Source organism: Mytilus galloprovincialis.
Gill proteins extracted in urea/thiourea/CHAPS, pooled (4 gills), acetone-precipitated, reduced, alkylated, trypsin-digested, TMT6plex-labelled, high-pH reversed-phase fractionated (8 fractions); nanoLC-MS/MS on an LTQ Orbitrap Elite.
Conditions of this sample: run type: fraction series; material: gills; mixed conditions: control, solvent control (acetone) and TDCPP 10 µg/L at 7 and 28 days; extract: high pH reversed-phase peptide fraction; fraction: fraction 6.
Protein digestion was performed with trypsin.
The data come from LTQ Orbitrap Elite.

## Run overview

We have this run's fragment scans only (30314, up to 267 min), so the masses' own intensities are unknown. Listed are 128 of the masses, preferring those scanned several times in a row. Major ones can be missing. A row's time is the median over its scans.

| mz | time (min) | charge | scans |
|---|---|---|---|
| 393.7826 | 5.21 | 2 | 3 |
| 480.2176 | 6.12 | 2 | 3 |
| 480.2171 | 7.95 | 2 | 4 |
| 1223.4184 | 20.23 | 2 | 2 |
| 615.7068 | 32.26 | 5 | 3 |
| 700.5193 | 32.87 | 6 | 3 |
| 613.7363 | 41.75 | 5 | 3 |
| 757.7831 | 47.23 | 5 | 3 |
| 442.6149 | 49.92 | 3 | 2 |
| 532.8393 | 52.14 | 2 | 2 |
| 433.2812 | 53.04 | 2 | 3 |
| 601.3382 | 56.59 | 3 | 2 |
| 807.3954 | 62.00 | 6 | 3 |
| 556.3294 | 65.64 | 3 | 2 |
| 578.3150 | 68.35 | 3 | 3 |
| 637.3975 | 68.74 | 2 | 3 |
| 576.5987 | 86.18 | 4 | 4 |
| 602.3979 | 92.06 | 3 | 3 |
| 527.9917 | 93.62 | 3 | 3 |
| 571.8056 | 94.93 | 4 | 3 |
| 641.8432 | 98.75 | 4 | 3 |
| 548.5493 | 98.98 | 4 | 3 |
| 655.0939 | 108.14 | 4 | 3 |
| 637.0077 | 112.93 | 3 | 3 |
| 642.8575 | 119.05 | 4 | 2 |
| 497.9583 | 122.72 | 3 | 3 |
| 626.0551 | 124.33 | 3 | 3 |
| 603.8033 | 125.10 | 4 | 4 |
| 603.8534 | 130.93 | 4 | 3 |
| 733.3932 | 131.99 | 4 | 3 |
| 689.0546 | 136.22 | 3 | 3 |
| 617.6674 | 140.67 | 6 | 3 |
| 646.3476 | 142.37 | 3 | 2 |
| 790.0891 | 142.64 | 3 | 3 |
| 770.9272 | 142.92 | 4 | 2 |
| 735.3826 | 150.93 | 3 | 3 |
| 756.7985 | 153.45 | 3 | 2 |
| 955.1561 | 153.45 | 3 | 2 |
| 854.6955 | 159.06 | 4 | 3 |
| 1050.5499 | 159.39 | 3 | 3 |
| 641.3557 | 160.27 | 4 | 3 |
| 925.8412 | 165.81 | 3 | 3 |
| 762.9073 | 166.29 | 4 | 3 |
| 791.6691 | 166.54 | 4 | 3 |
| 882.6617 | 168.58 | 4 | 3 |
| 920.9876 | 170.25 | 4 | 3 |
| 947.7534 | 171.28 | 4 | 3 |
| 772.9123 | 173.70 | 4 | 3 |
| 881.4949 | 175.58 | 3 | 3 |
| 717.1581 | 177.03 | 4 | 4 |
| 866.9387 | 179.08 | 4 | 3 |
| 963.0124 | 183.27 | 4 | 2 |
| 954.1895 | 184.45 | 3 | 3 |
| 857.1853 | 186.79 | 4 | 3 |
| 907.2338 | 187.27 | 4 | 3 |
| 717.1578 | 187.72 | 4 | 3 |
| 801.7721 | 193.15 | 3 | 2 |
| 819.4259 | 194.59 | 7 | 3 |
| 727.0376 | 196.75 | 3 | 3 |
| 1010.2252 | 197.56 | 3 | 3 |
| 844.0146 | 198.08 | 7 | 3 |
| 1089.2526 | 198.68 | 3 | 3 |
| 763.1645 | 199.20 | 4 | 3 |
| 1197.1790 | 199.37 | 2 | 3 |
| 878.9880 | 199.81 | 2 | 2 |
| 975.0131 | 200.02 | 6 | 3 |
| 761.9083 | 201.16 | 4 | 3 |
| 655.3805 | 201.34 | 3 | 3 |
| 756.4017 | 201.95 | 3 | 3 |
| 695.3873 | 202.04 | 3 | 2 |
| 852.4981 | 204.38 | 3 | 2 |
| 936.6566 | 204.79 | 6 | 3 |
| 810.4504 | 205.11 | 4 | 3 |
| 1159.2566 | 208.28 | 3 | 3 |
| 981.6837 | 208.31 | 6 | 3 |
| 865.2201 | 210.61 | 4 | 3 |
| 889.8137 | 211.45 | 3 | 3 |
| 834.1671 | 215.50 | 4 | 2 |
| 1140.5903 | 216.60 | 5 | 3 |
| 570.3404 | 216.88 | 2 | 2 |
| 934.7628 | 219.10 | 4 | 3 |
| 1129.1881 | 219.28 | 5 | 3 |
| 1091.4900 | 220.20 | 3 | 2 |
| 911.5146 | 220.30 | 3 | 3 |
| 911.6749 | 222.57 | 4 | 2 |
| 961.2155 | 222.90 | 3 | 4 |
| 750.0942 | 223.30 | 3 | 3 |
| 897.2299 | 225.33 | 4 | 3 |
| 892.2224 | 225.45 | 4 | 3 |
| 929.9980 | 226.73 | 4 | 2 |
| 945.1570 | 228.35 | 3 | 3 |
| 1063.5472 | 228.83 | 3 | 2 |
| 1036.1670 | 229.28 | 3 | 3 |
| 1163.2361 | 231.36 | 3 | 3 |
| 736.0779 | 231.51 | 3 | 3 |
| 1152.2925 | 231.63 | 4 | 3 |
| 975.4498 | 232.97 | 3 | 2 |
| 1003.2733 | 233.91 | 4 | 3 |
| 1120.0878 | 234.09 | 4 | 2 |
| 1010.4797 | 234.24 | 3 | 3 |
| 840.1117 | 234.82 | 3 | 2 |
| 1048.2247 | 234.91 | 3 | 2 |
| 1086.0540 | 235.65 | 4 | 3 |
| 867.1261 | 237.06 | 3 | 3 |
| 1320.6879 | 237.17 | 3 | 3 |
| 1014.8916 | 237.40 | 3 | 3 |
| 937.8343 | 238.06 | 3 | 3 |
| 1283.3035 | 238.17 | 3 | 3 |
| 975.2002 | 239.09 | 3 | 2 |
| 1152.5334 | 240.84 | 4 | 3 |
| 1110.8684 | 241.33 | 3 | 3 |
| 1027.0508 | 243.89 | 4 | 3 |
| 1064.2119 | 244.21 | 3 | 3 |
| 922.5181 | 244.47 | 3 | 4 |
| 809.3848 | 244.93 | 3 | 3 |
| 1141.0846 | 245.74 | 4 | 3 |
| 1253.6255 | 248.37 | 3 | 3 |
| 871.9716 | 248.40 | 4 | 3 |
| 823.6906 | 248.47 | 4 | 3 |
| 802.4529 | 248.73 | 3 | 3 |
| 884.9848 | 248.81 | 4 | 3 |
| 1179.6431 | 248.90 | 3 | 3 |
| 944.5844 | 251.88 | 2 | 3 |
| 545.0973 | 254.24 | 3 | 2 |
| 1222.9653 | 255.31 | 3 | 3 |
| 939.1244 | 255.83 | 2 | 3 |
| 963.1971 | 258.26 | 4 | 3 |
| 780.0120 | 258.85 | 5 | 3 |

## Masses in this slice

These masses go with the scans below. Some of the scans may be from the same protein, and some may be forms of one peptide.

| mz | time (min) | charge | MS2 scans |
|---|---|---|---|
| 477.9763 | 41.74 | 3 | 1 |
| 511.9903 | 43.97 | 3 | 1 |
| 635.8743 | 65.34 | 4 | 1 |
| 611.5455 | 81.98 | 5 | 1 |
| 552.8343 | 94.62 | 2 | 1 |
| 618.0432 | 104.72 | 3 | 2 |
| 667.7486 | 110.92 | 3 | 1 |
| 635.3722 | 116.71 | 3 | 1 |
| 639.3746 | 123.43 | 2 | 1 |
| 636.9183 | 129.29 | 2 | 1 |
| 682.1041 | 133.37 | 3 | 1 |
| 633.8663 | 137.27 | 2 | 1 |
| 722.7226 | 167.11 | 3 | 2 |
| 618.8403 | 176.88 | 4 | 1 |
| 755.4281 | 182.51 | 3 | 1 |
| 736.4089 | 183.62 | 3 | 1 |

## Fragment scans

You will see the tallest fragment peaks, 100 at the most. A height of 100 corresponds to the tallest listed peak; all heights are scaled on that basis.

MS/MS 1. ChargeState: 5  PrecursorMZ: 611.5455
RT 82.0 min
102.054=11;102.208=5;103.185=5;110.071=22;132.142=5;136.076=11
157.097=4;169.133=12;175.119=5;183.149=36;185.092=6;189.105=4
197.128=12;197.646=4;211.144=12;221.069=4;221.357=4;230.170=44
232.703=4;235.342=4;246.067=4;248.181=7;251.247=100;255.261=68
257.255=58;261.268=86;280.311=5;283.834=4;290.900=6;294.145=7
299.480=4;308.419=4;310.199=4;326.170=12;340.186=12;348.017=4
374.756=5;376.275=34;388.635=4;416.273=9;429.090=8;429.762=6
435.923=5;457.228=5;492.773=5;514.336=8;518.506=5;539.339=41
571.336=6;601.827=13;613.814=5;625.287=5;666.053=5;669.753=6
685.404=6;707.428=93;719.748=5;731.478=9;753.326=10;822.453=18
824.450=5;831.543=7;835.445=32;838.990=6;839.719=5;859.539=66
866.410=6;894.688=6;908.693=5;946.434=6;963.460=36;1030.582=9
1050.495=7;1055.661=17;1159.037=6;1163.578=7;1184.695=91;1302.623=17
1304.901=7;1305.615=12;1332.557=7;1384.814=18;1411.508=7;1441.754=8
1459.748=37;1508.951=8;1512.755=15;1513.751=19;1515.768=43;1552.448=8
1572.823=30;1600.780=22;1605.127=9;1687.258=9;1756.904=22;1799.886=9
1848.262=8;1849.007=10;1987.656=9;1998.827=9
Likeliest peptide: (tmt)-K(tmt)GSQPVEISPIEQSHRDPAYK(tmt)
Confidence: 0.99
Competing matches: -
Protein: Dynein intermediate chain 2, axonemal (MGAL_10B003073, A0A8B6HJV7)
Interpreted peaks:
- 102.05: immonium E
- 110.07: immonium H
- 136.08: immonium Y
- 230.17: cleaved tag
- 326.17: int. PVE
- 340.19: int. PIE
- 376.28: y1
- 539.34: y2
- 601.83: y8²⁺
- 707.43: y4
- 731.48: b3
- 822.45: y5
- 831.54: a4
- 835.45: y12²⁺
- 859.54: b4
- 1055.66: b6
- 1184.70: b7
- 1384.81: b9
- 1459.75: y10
- 1572.82: y11
- 1756.90: y13

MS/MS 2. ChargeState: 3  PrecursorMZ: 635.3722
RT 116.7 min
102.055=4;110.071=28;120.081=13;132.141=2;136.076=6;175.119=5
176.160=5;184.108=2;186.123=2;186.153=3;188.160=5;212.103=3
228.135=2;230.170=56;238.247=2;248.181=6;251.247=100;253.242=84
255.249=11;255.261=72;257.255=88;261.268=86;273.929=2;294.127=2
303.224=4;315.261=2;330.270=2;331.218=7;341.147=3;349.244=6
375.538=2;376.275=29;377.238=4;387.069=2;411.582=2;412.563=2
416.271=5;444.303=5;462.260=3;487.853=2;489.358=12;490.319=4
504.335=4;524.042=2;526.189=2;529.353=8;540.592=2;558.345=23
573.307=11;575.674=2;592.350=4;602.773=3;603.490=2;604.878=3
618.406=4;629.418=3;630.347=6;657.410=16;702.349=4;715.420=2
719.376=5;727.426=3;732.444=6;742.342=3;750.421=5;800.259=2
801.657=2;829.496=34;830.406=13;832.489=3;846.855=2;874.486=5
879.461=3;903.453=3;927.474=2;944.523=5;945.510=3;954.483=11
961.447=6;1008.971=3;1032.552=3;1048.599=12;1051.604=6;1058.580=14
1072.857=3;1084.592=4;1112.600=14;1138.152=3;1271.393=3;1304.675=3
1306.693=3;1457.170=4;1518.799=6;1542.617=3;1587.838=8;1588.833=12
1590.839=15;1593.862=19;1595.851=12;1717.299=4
Likeliest peptide: (tmt)-TINVFRDPNEIK(tmt)
Confidence: 0.99
Competing matches: -
Protein: Dynein intermediate chain 2, axonemal (MGAL_10B003073, A0A8B6HJV7)
Interpreted peaks:
- 102.06: immonium E
- 120.08: immonium F
- 230.17: cleaved tag
- 303.22: a1
- 331.22: b1
- 376.28: y1
- 444.30: b2
- 489.36: y2
- 558.35: b3
- 618.41: y3
- 629.42: a4
- 657.41: b4
- 715.42: y4-NH3
- 732.44: y4
- 829.50: y5
- 944.52: y6
- 1058.58: b7-NH3

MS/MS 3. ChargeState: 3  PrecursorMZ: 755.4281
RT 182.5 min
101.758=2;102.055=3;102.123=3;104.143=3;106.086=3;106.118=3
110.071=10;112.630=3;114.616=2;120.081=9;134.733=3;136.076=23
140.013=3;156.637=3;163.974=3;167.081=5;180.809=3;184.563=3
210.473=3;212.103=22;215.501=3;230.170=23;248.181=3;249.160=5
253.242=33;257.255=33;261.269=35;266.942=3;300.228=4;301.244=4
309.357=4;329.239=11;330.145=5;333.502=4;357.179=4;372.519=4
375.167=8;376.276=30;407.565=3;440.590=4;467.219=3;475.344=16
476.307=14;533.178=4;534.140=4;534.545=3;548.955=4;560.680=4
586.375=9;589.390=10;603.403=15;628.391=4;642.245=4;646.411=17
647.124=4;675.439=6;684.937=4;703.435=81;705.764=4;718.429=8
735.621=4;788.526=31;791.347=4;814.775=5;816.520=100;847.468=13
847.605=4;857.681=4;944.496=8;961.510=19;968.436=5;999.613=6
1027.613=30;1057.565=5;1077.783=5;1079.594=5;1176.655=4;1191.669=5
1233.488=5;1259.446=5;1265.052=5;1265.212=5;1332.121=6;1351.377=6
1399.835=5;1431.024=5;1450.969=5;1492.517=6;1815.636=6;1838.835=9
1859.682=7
Likeliest peptide: (tmt)-VFIGGLPNYLNEDQVK(tmt)
Confidence: 0.99
Competing matches: -
Protein: Splicing factor U2AF subunit (MGAL_10B034393, A0A8B6BYF1)
Interpreted peaks:
- 102.06: immonium E
- 120.08: immonium F
- 136.08: immonium Y
- 212.10: int. PN
- 230.17: cleaved tag
- 301.24: a1
- 329.24: b1
- 357.18: int. LNE
- 375.17: int. PNY
- 376.28: y1
- 475.34: y2
- 476.31: b2
- 586.38: y3-NH3
- 589.39: b3
- 603.40: y3
- 646.41: b4
- 675.44: a5
- 703.44: b5
- 718.43: y4
- 788.53: a6
- 816.52: b6
- 847.47: y5
- 944.50: y6-NH3
- 961.51: y6
- 999.61: a8
- 1027.61: b8
- 1057.57: y7-NH3

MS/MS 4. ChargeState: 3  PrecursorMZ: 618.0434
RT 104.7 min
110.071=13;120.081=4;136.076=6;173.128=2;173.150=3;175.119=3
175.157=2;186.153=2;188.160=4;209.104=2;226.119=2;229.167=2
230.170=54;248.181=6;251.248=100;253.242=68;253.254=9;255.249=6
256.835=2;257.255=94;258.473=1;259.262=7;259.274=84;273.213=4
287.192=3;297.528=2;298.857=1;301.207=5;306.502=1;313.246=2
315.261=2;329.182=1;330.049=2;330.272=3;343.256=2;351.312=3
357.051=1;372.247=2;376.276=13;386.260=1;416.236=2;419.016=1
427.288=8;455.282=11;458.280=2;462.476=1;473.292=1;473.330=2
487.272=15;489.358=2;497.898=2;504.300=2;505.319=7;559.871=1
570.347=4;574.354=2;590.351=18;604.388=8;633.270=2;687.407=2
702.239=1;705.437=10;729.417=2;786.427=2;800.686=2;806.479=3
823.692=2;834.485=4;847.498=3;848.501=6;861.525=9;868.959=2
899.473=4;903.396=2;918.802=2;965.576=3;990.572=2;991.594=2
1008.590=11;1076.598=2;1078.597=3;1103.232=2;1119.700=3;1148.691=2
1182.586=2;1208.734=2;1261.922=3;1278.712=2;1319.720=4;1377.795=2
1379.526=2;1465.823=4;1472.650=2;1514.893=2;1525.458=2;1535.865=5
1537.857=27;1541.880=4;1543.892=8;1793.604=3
Likeliest peptide: (tmt)-AADK(tmt)FGVTVEK(tmt)
Confidence: 0.90
Competing matches: -
Protein: valine--tRNA ligase (MGAL_10B045421, A0A8B6H0F3)
Interpreted peaks:
- 120.08: immonium F
- 230.17: cleaved tag
- 273.21: a1
- 301.21: b1
- 372.25: b2
- 376.28: y1
- 487.27: b3
- 505.32: y2
- 574.35: b7²⁺
- 604.39: y3
- 705.44: y4
- 861.53: y6
- 990.57: y7-H2O
- 991.59: b5
- 1008.59: y7

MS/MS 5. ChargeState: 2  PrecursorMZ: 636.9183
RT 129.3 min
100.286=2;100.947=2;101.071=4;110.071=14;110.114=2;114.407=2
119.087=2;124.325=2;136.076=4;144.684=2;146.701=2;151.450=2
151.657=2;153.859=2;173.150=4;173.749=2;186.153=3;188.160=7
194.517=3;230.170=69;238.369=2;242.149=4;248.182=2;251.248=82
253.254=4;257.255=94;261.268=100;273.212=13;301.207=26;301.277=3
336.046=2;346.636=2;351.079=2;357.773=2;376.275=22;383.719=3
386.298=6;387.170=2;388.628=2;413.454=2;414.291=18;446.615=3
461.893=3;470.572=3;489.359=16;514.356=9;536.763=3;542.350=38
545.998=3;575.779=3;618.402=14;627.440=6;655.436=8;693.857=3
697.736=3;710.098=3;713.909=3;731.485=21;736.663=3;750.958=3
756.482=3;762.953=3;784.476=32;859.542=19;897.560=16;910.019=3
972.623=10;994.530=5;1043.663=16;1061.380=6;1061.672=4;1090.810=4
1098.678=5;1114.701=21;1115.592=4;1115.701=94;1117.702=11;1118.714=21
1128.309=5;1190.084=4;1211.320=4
Likeliest peptide: (tmt)-ALQLELK(tmt)
Confidence: 0.99
Competing matches: -
Protein: Ubiquitin-conjugating enzyme E2 R (MGAL_10B037154, A0A8B6ED43)
Interpreted peaks:
- 101.07: immonium Q
- 230.17: cleaved tag
- 273.21: a1
- 301.21: b1
- 376.28: y1
- 386.30: a2
- 414.29: b2
- 489.36: y2
- 514.36: a3
- 542.35: b3
- 618.40: y3
- 627.44: a4
- 655.44: b4
- 731.49: y4
- 756.48: a5
- 784.48: b5
- 859.54: y5
- 897.56: b6
- 972.62: y6

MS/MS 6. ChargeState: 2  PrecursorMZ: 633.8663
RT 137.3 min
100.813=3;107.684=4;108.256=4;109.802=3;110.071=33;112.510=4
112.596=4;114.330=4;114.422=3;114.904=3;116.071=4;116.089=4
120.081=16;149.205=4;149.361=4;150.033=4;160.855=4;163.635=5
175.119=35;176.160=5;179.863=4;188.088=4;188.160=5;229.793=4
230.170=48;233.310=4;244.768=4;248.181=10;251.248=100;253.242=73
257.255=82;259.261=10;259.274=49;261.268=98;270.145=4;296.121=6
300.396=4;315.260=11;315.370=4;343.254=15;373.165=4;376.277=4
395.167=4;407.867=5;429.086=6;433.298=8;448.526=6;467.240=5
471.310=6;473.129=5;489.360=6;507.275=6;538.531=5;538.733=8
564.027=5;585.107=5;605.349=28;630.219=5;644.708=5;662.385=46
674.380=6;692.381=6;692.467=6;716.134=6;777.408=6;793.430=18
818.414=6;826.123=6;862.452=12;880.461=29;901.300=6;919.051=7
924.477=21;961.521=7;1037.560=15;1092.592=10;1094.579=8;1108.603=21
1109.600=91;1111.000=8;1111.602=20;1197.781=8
Likeliest peptide: (tmt)-LFDSTSVLR
Confidence: 0.99
Competing matches: -
Protein: Protein phosphatase 4 regulatory subunit 3 (MGAL_10B008911, A0A8B6HA80)
Interpreted peaks:
- 120.08: immonium F
- 175.12: y1
- 230.17: cleaved tag
- 315.26: a1
- 343.25: b1
- 605.35: b3
- 662.39: y6
- 692.38: b4
- 777.41: y7
- 793.43: b5
- 862.45: b6-H2O
- 880.46: b6
- 924.48: y8
- 961.52: b7-H2O

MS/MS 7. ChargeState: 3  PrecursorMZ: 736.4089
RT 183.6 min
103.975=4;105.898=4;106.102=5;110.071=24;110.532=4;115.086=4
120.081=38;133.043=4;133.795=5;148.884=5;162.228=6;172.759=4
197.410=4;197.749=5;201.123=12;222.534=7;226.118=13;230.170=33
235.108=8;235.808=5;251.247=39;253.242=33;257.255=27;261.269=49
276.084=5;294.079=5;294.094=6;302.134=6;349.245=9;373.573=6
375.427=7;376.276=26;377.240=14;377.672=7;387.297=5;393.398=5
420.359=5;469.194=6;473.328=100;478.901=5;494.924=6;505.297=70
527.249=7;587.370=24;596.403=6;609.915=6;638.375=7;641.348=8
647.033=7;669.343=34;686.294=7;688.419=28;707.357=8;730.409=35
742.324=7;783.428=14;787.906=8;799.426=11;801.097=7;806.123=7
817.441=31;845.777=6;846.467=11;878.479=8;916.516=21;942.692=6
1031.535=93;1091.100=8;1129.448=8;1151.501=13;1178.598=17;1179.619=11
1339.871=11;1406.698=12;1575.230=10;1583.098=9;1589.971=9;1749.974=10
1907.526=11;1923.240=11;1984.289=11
Likeliest peptide: (tmt)-FQPQSVDFLDITNPK(tmt)
Confidence: 0.99
Competing matches: -
Protein: Ubiquitin fusion degradation protein 1 (MGAL_10B074245, A0A8B6GXN4)
Interpreted peaks:
- 120.08: immonium F
- 226.12: int. QP
- 230.17: cleaved tag
- 302.13: int. SVD
- 349.25: a1
- 376.28: y1
- 377.24: b1
- 473.33: y2
- 505.30: b2
- 527.25: int. PQSVD
- 587.37: y3
- 688.42: y4
- 730.41: b4
- 799.43: b5-H2O
- 817.44: b5
- 916.52: b6
- 1031.54: b7
- 1178.60: b8

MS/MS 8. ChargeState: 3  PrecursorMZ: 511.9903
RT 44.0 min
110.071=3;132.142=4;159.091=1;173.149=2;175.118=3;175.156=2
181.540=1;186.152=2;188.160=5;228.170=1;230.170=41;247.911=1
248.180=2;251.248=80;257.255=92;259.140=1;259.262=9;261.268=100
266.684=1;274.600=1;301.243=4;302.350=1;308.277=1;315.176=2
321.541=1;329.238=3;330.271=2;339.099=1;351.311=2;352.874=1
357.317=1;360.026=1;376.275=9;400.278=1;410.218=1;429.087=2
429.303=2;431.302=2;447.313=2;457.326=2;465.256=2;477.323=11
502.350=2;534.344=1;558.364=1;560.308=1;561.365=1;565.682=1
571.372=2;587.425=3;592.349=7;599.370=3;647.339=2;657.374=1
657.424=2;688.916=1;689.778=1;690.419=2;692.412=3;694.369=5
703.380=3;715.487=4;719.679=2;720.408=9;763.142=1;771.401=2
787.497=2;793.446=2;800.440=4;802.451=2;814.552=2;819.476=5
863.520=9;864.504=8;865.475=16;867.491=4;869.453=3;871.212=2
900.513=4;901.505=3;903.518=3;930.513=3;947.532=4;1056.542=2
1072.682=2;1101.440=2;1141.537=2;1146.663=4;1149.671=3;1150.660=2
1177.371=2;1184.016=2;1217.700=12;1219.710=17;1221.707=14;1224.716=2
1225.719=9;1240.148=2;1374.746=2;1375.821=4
Likeliest peptide: (tmt)-K(tmt)QVQDTK(tmt)
Confidence: 0.90
Competing matches: -
Protein: Ubiquitin-conjugating enzyme E2 R (MGAL_10B037154, A0A8B6ED43)
Interpreted peaks:
- 230.17: cleaved tag
- 376.28: y1
- 477.32: y2
- 587.43: b1
- 592.35: y3
- 703.38: y4-NH3
- 715.49: b2
- 720.41: y4
- 802.45: y5-NH3
- 814.55: b3
- 819.48: y5
- 930.51: y6-NH3
- 947.53: y6

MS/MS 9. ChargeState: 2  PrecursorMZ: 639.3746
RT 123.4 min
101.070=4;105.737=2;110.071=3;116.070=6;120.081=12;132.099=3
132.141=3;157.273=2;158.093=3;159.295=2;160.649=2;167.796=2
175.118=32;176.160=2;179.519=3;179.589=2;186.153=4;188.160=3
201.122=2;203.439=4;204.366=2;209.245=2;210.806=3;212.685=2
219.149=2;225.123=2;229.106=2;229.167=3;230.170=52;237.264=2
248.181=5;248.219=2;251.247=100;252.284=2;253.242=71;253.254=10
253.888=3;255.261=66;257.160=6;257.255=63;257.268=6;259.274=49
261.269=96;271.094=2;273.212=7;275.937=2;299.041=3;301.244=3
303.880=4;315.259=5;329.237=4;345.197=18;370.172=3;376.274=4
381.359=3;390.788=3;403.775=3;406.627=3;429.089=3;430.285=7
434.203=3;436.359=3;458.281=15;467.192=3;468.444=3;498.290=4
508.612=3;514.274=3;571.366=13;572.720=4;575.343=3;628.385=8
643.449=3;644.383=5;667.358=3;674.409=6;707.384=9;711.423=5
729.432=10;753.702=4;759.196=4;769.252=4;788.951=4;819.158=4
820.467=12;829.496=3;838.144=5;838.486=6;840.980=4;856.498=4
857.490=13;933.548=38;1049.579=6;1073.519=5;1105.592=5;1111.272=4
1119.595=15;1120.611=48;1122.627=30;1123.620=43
Likeliest peptide: (tmt)-DIIGTQFVR
Confidence: 0.99
Competing matches: -
Protein: Cilia- and flagella-associated protein 58 central coiled coil domain-containing protein (MGAL_10B020598, A0A8B6DMR2)
Interpreted peaks:
- 101.07: immonium Q
- 120.08: immonium F
- 158.09: y1-NH3
- 175.12: y1
- 230.17: cleaved tag
- 257.16: y2-NH3
- 345.20: b1
- 430.29: a2
- 458.28: b2
- 571.37: b3
- 628.39: b4
- 707.38: y6
- 711.42: b5-H2O
- 729.43: b5
- 820.47: y7
- 829.50: a6
- 857.49: b6
- 933.55: y8

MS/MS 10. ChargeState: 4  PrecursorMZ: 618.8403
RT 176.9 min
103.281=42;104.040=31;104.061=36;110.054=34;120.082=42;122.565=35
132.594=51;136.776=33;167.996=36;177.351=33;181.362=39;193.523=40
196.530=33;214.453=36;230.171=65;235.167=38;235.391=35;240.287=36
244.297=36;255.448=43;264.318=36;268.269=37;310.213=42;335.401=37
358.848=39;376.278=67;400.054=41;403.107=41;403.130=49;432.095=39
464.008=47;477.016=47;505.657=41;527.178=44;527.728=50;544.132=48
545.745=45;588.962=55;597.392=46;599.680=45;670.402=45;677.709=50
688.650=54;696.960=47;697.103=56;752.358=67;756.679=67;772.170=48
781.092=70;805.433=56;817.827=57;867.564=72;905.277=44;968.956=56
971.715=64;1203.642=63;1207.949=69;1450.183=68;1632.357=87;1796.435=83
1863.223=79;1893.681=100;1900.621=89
Likeliest peptide: no peptide assigned

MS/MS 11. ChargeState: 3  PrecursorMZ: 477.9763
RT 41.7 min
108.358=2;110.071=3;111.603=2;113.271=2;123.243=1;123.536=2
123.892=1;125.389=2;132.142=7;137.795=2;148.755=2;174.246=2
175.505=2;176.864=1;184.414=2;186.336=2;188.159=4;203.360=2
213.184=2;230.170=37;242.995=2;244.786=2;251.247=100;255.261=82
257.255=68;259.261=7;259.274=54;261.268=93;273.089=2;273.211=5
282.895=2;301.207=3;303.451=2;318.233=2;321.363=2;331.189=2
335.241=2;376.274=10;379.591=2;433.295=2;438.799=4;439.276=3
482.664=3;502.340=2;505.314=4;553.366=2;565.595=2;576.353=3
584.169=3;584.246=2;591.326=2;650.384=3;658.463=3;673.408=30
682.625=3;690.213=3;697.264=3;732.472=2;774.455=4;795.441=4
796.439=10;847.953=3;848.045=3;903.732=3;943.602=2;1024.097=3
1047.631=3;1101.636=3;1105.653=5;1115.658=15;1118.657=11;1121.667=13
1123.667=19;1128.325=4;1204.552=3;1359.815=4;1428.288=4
Likeliest peptide: (tmt)-AK(tmt)TPAEK(tmt)
Confidence: 0.90
Competing matches: -
Protein: Dynein intermediate chain 2, axonemal (MGAL_10B003073, A0A8B6HJV7)
Interpreted peaks:
- 230.17: cleaved tag
- 273.21: a1
- 301.21: b1
- 376.27: y1
- 505.31: y2
- 576.35: y3
- 658.46: b2
- 673.41: y4
- 774.46: y5

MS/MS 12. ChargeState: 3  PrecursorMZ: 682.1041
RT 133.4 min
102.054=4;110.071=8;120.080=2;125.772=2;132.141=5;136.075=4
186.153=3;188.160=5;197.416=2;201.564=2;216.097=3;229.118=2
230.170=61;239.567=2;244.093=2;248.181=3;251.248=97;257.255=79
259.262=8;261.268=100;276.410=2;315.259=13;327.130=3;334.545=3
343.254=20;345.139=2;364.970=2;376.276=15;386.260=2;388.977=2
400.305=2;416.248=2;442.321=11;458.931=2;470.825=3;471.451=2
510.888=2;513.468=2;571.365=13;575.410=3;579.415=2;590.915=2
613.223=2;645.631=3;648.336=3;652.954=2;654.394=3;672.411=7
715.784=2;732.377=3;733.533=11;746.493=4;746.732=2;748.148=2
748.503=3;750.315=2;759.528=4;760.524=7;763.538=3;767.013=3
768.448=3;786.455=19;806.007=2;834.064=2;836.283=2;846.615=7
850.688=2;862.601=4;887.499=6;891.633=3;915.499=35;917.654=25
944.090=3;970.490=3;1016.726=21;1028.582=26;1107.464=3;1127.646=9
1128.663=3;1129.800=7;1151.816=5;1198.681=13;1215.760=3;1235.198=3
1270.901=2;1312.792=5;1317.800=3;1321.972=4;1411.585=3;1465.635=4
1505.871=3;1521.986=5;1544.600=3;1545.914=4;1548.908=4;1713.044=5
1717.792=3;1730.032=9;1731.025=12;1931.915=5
Likeliest peptide: (tmt)-LVETNELVAIK(tmt)K(tmt)
Confidence: 0.99
Competing matches: -
Protein: Glycogen synthase kinase 3 beta (MGAL_10B067063, A0A8B6CP94)
Interpreted peaks:
- 102.05: immonium E
- 230.17: cleaved tag
- 315.26: a1
- 327.13: int. ETN-H2O
- 343.25: b1
- 345.14: int. ETN
- 376.28: y1
- 442.32: b2
- 571.37: b3
- 672.41: b4
- 733.53: y2
- 768.45: b5-H2O
- 786.46: b5
- 846.62: y3
- 887.50: a6
- 915.50: b6
- 917.65: y4
- 1016.73: y5
- 1028.58: b7
- 1127.65: b8
- 1129.80: y6
- 1198.68: b9

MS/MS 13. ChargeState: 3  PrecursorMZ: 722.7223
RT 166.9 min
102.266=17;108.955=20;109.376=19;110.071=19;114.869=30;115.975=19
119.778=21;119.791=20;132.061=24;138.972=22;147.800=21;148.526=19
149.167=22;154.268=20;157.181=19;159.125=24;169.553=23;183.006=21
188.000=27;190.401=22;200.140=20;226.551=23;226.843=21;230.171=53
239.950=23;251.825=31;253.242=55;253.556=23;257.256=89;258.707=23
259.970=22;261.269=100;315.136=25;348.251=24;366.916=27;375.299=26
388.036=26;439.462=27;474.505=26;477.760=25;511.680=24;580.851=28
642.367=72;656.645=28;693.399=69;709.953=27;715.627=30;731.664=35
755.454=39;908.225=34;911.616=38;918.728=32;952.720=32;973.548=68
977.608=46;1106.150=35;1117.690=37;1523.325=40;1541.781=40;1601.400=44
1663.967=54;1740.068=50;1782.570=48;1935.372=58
Likeliest peptide: (tmt)-IPSDLFAMSGPQTSEK(tmt)
Confidence: 0.90
Competing matches: -
Protein: Fibulin-1 (MGAL_10B031799, A0A8B6GX54)
Interpreted peaks:
- 230.17: cleaved tag
- 642.37: b4
- 693.40: y4
- 755.45: b5
- 973.55: b7

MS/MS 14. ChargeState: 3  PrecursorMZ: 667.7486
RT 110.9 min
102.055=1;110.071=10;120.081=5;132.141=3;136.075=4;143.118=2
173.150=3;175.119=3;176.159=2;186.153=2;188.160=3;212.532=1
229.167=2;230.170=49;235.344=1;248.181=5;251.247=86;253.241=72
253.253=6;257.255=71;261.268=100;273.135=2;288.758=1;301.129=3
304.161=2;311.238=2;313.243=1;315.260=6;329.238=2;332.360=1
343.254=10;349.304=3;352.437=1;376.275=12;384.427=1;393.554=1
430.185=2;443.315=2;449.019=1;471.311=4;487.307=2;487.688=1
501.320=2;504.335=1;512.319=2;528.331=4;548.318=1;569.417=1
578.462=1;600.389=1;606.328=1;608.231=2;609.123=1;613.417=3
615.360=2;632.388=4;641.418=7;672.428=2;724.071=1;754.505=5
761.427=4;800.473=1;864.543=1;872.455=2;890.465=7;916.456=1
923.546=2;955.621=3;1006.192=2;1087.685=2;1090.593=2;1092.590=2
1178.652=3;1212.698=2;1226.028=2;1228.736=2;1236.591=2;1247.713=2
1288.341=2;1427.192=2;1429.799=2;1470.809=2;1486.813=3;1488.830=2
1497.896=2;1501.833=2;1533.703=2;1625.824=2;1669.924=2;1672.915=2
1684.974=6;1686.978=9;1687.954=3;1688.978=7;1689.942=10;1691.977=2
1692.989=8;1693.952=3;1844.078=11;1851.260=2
Likeliest peptide: (tmt)-LQGILK(tmt)EEQQK(tmt)
Confidence: 0.90
Competing matches: -
Protein: DDHD domain-containing protein (MGAL_10B037013, A0A8B6D6E9)
Interpreted peaks:
- 102.06: immonium E
- 230.17: cleaved tag
- 315.26: a1
- 343.25: b1
- 376.28: y1
- 443.32: a2
- 471.31: b2
- 487.31: y2-NH3
- 504.34: y2
- 528.33: b3
- 613.42: a4
- 615.36: y3-NH3
- 632.39: y3
- 641.42: b4
- 754.51: b5
- 761.43: y4
- 872.46: y5-H2O
- 890.47: y5
- 1247.71: y6
- 1497.90: b9

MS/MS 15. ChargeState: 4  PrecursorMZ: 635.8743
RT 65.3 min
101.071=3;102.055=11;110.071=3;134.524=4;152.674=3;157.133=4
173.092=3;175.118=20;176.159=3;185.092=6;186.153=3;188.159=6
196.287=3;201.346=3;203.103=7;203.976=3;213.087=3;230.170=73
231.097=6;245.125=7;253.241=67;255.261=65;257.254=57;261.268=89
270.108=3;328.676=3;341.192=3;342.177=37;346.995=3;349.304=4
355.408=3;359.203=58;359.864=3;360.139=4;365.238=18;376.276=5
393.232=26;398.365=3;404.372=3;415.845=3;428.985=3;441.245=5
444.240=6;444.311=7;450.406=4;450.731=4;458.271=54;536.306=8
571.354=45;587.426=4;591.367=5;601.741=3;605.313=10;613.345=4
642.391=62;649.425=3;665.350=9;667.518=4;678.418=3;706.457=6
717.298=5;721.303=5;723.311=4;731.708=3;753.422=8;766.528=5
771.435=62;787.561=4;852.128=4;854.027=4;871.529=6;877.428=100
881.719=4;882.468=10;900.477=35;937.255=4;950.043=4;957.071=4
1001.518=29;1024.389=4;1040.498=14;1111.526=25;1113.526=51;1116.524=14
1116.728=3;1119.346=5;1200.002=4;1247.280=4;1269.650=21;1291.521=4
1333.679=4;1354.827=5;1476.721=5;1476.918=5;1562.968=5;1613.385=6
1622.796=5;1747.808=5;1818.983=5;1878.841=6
Likeliest peptide: (tmt)-K(tmt)K(tmt)PGQAGGQTEEALVPSR
Confidence: 0.99
Competing matches: -
Protein: Tyrosine--tRNA ligase (MGAL_10B057028, A0A8B6CQ86)
Interpreted peaks:
- 101.07: immonium Q
- 102.06: immonium E
- 175.12: y1
- 230.17: cleaved tag
- 245.13: y2-NH3
- 341.19: y3-H2O
- 342.18: y3-NH3
- 359.20: y3
- 360.14: int. TEE
- 441.25: y4-NH3
- 458.27: y4
- 571.35: y5
- 587.43: b1
- 642.39: y6
- 649.43: b6²⁺
- 706.46: b8²⁺
- 753.42: y7-H2O
- 771.44: y7
- 882.47: y8-H2O
- 900.48: y8
- 950.04: b12²⁺
- 1001.52: y9

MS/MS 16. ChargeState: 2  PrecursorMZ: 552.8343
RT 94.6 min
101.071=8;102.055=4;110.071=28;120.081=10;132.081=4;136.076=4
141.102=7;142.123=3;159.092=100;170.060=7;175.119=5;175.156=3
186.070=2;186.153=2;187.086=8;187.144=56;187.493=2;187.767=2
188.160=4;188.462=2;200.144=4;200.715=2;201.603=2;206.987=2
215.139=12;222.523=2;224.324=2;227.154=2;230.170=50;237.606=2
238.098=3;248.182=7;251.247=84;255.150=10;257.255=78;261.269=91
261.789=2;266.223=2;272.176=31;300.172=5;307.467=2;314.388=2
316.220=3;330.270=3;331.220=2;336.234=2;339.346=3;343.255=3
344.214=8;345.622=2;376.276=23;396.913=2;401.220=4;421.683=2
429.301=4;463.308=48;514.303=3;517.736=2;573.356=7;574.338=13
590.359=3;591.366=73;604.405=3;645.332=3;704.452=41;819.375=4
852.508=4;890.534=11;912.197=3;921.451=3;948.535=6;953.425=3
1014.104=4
Likeliest peptide: TIWIQSK(tmt)
Confidence: 0.95
Competing matches: -
Protein: Dynein intermediate chain 2, axonemal (MGAL_10B003073, A0A8B6HJV7)
Interpreted peaks:
- 101.07: immonium Q
- 159.09: immonium W
- 187.14: a2
- 215.14: b2
- 230.17: cleaved tag
- 272.18: int. IW-CO
- 300.17: int. IW
- 344.21: y4-NH3²⁺
- 376.28: y1
- 401.22: b3
- 463.31: y2
- 514.30: b4
- 573.36: y3-H2O
- 574.34: y3-NH3
- 591.37: y3
- 704.45: y4
- 890.53: y5

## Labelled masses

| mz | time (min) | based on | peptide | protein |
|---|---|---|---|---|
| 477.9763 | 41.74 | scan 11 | (tmt)-AK(tmt)TPAEK(tmt) | Dynein intermediate chain 2, axonemal (A0A8B6HJV7) |
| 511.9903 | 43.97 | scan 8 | (tmt)-K(tmt)QVQDTK(tmt) | Ubiquitin-conjugating enzyme E2 R (A0A8B6ED43) |
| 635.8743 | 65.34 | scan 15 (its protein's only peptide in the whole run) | (tmt)-K(tmt)K(tmt)PGQAGGQTEEALVPSR | Tyrosine--tRNA ligase (A0A8B6CQ86) (rests on one peptide) |
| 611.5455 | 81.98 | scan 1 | (tmt)-K(tmt)GSQPVEISPIEQSHRDPAYK(tmt) | Dynein intermediate chain 2, axonemal (A0A8B6HJV7) |
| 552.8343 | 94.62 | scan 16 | TIWIQSK(tmt) | Dynein intermediate chain 2, axonemal (A0A8B6HJV7) |
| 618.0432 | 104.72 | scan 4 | (tmt)-AADK(tmt)FGVTVEK(tmt) | valine--tRNA ligase (A0A8B6H0F3) |
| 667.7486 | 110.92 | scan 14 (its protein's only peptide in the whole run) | (tmt)-LQGILK(tmt)EEQQK(tmt) | DDHD domain-containing protein (A0A8B6D6E9) (rests on one peptide) |
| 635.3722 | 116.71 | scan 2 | (tmt)-TINVFRDPNEIK(tmt) | Dynein intermediate chain 2, axonemal (A0A8B6HJV7) |
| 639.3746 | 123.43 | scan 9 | (tmt)-DIIGTQFVR | Cilia- and flagella-associated protein 58 central coiled coil domain-containing protein (A0A8B6DMR2) |
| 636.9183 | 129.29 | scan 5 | (tmt)-ALQLELK(tmt) | Ubiquitin-conjugating enzyme E2 R (A0A8B6ED43) |
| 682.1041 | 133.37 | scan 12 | (tmt)-LVETNELVAIK(tmt)K(tmt) | Glycogen synthase kinase 3 beta (A0A8B6CP94) |
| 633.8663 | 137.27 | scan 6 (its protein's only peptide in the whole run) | (tmt)-LFDSTSVLR | Protein phosphatase 4 regulatory subunit 3 (A0A8B6HA80) (rests on one peptide) |
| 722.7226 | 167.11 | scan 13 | (tmt)-IPSDLFAMSGPQTSEK(tmt) | Fibulin-1 (A0A8B6GX54) |
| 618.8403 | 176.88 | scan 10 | unknown | - |
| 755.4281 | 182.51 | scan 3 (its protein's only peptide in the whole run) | (tmt)-VFIGGLPNYLNEDQVK(tmt) | Splicing factor U2AF subunit (A0A8B6BYF1) (rests on one peptide) |
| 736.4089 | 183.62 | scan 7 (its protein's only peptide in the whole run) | (tmt)-FQPQSVDFLDITNPK(tmt) | Ubiquitin fusion degradation protein 1 (A0A8B6GXN4) (rests on one peptide) |

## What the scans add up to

- Scans 1, 2, 11 and 16: 4 peptides of Dynein intermediate chain 2, axonemal (MGAL_10B003073, A0A8B6HJV7). These scans cover residues 150-161, 247-274 and 348-354 of its 614 residues.
- Scans 5 and 8: 2 peptides of Ubiquitin-conjugating enzyme E2 R (MGAL_10B037154, A0A8B6ED43). These scans cover residues 12-18 and 167-173 of its 239 residues.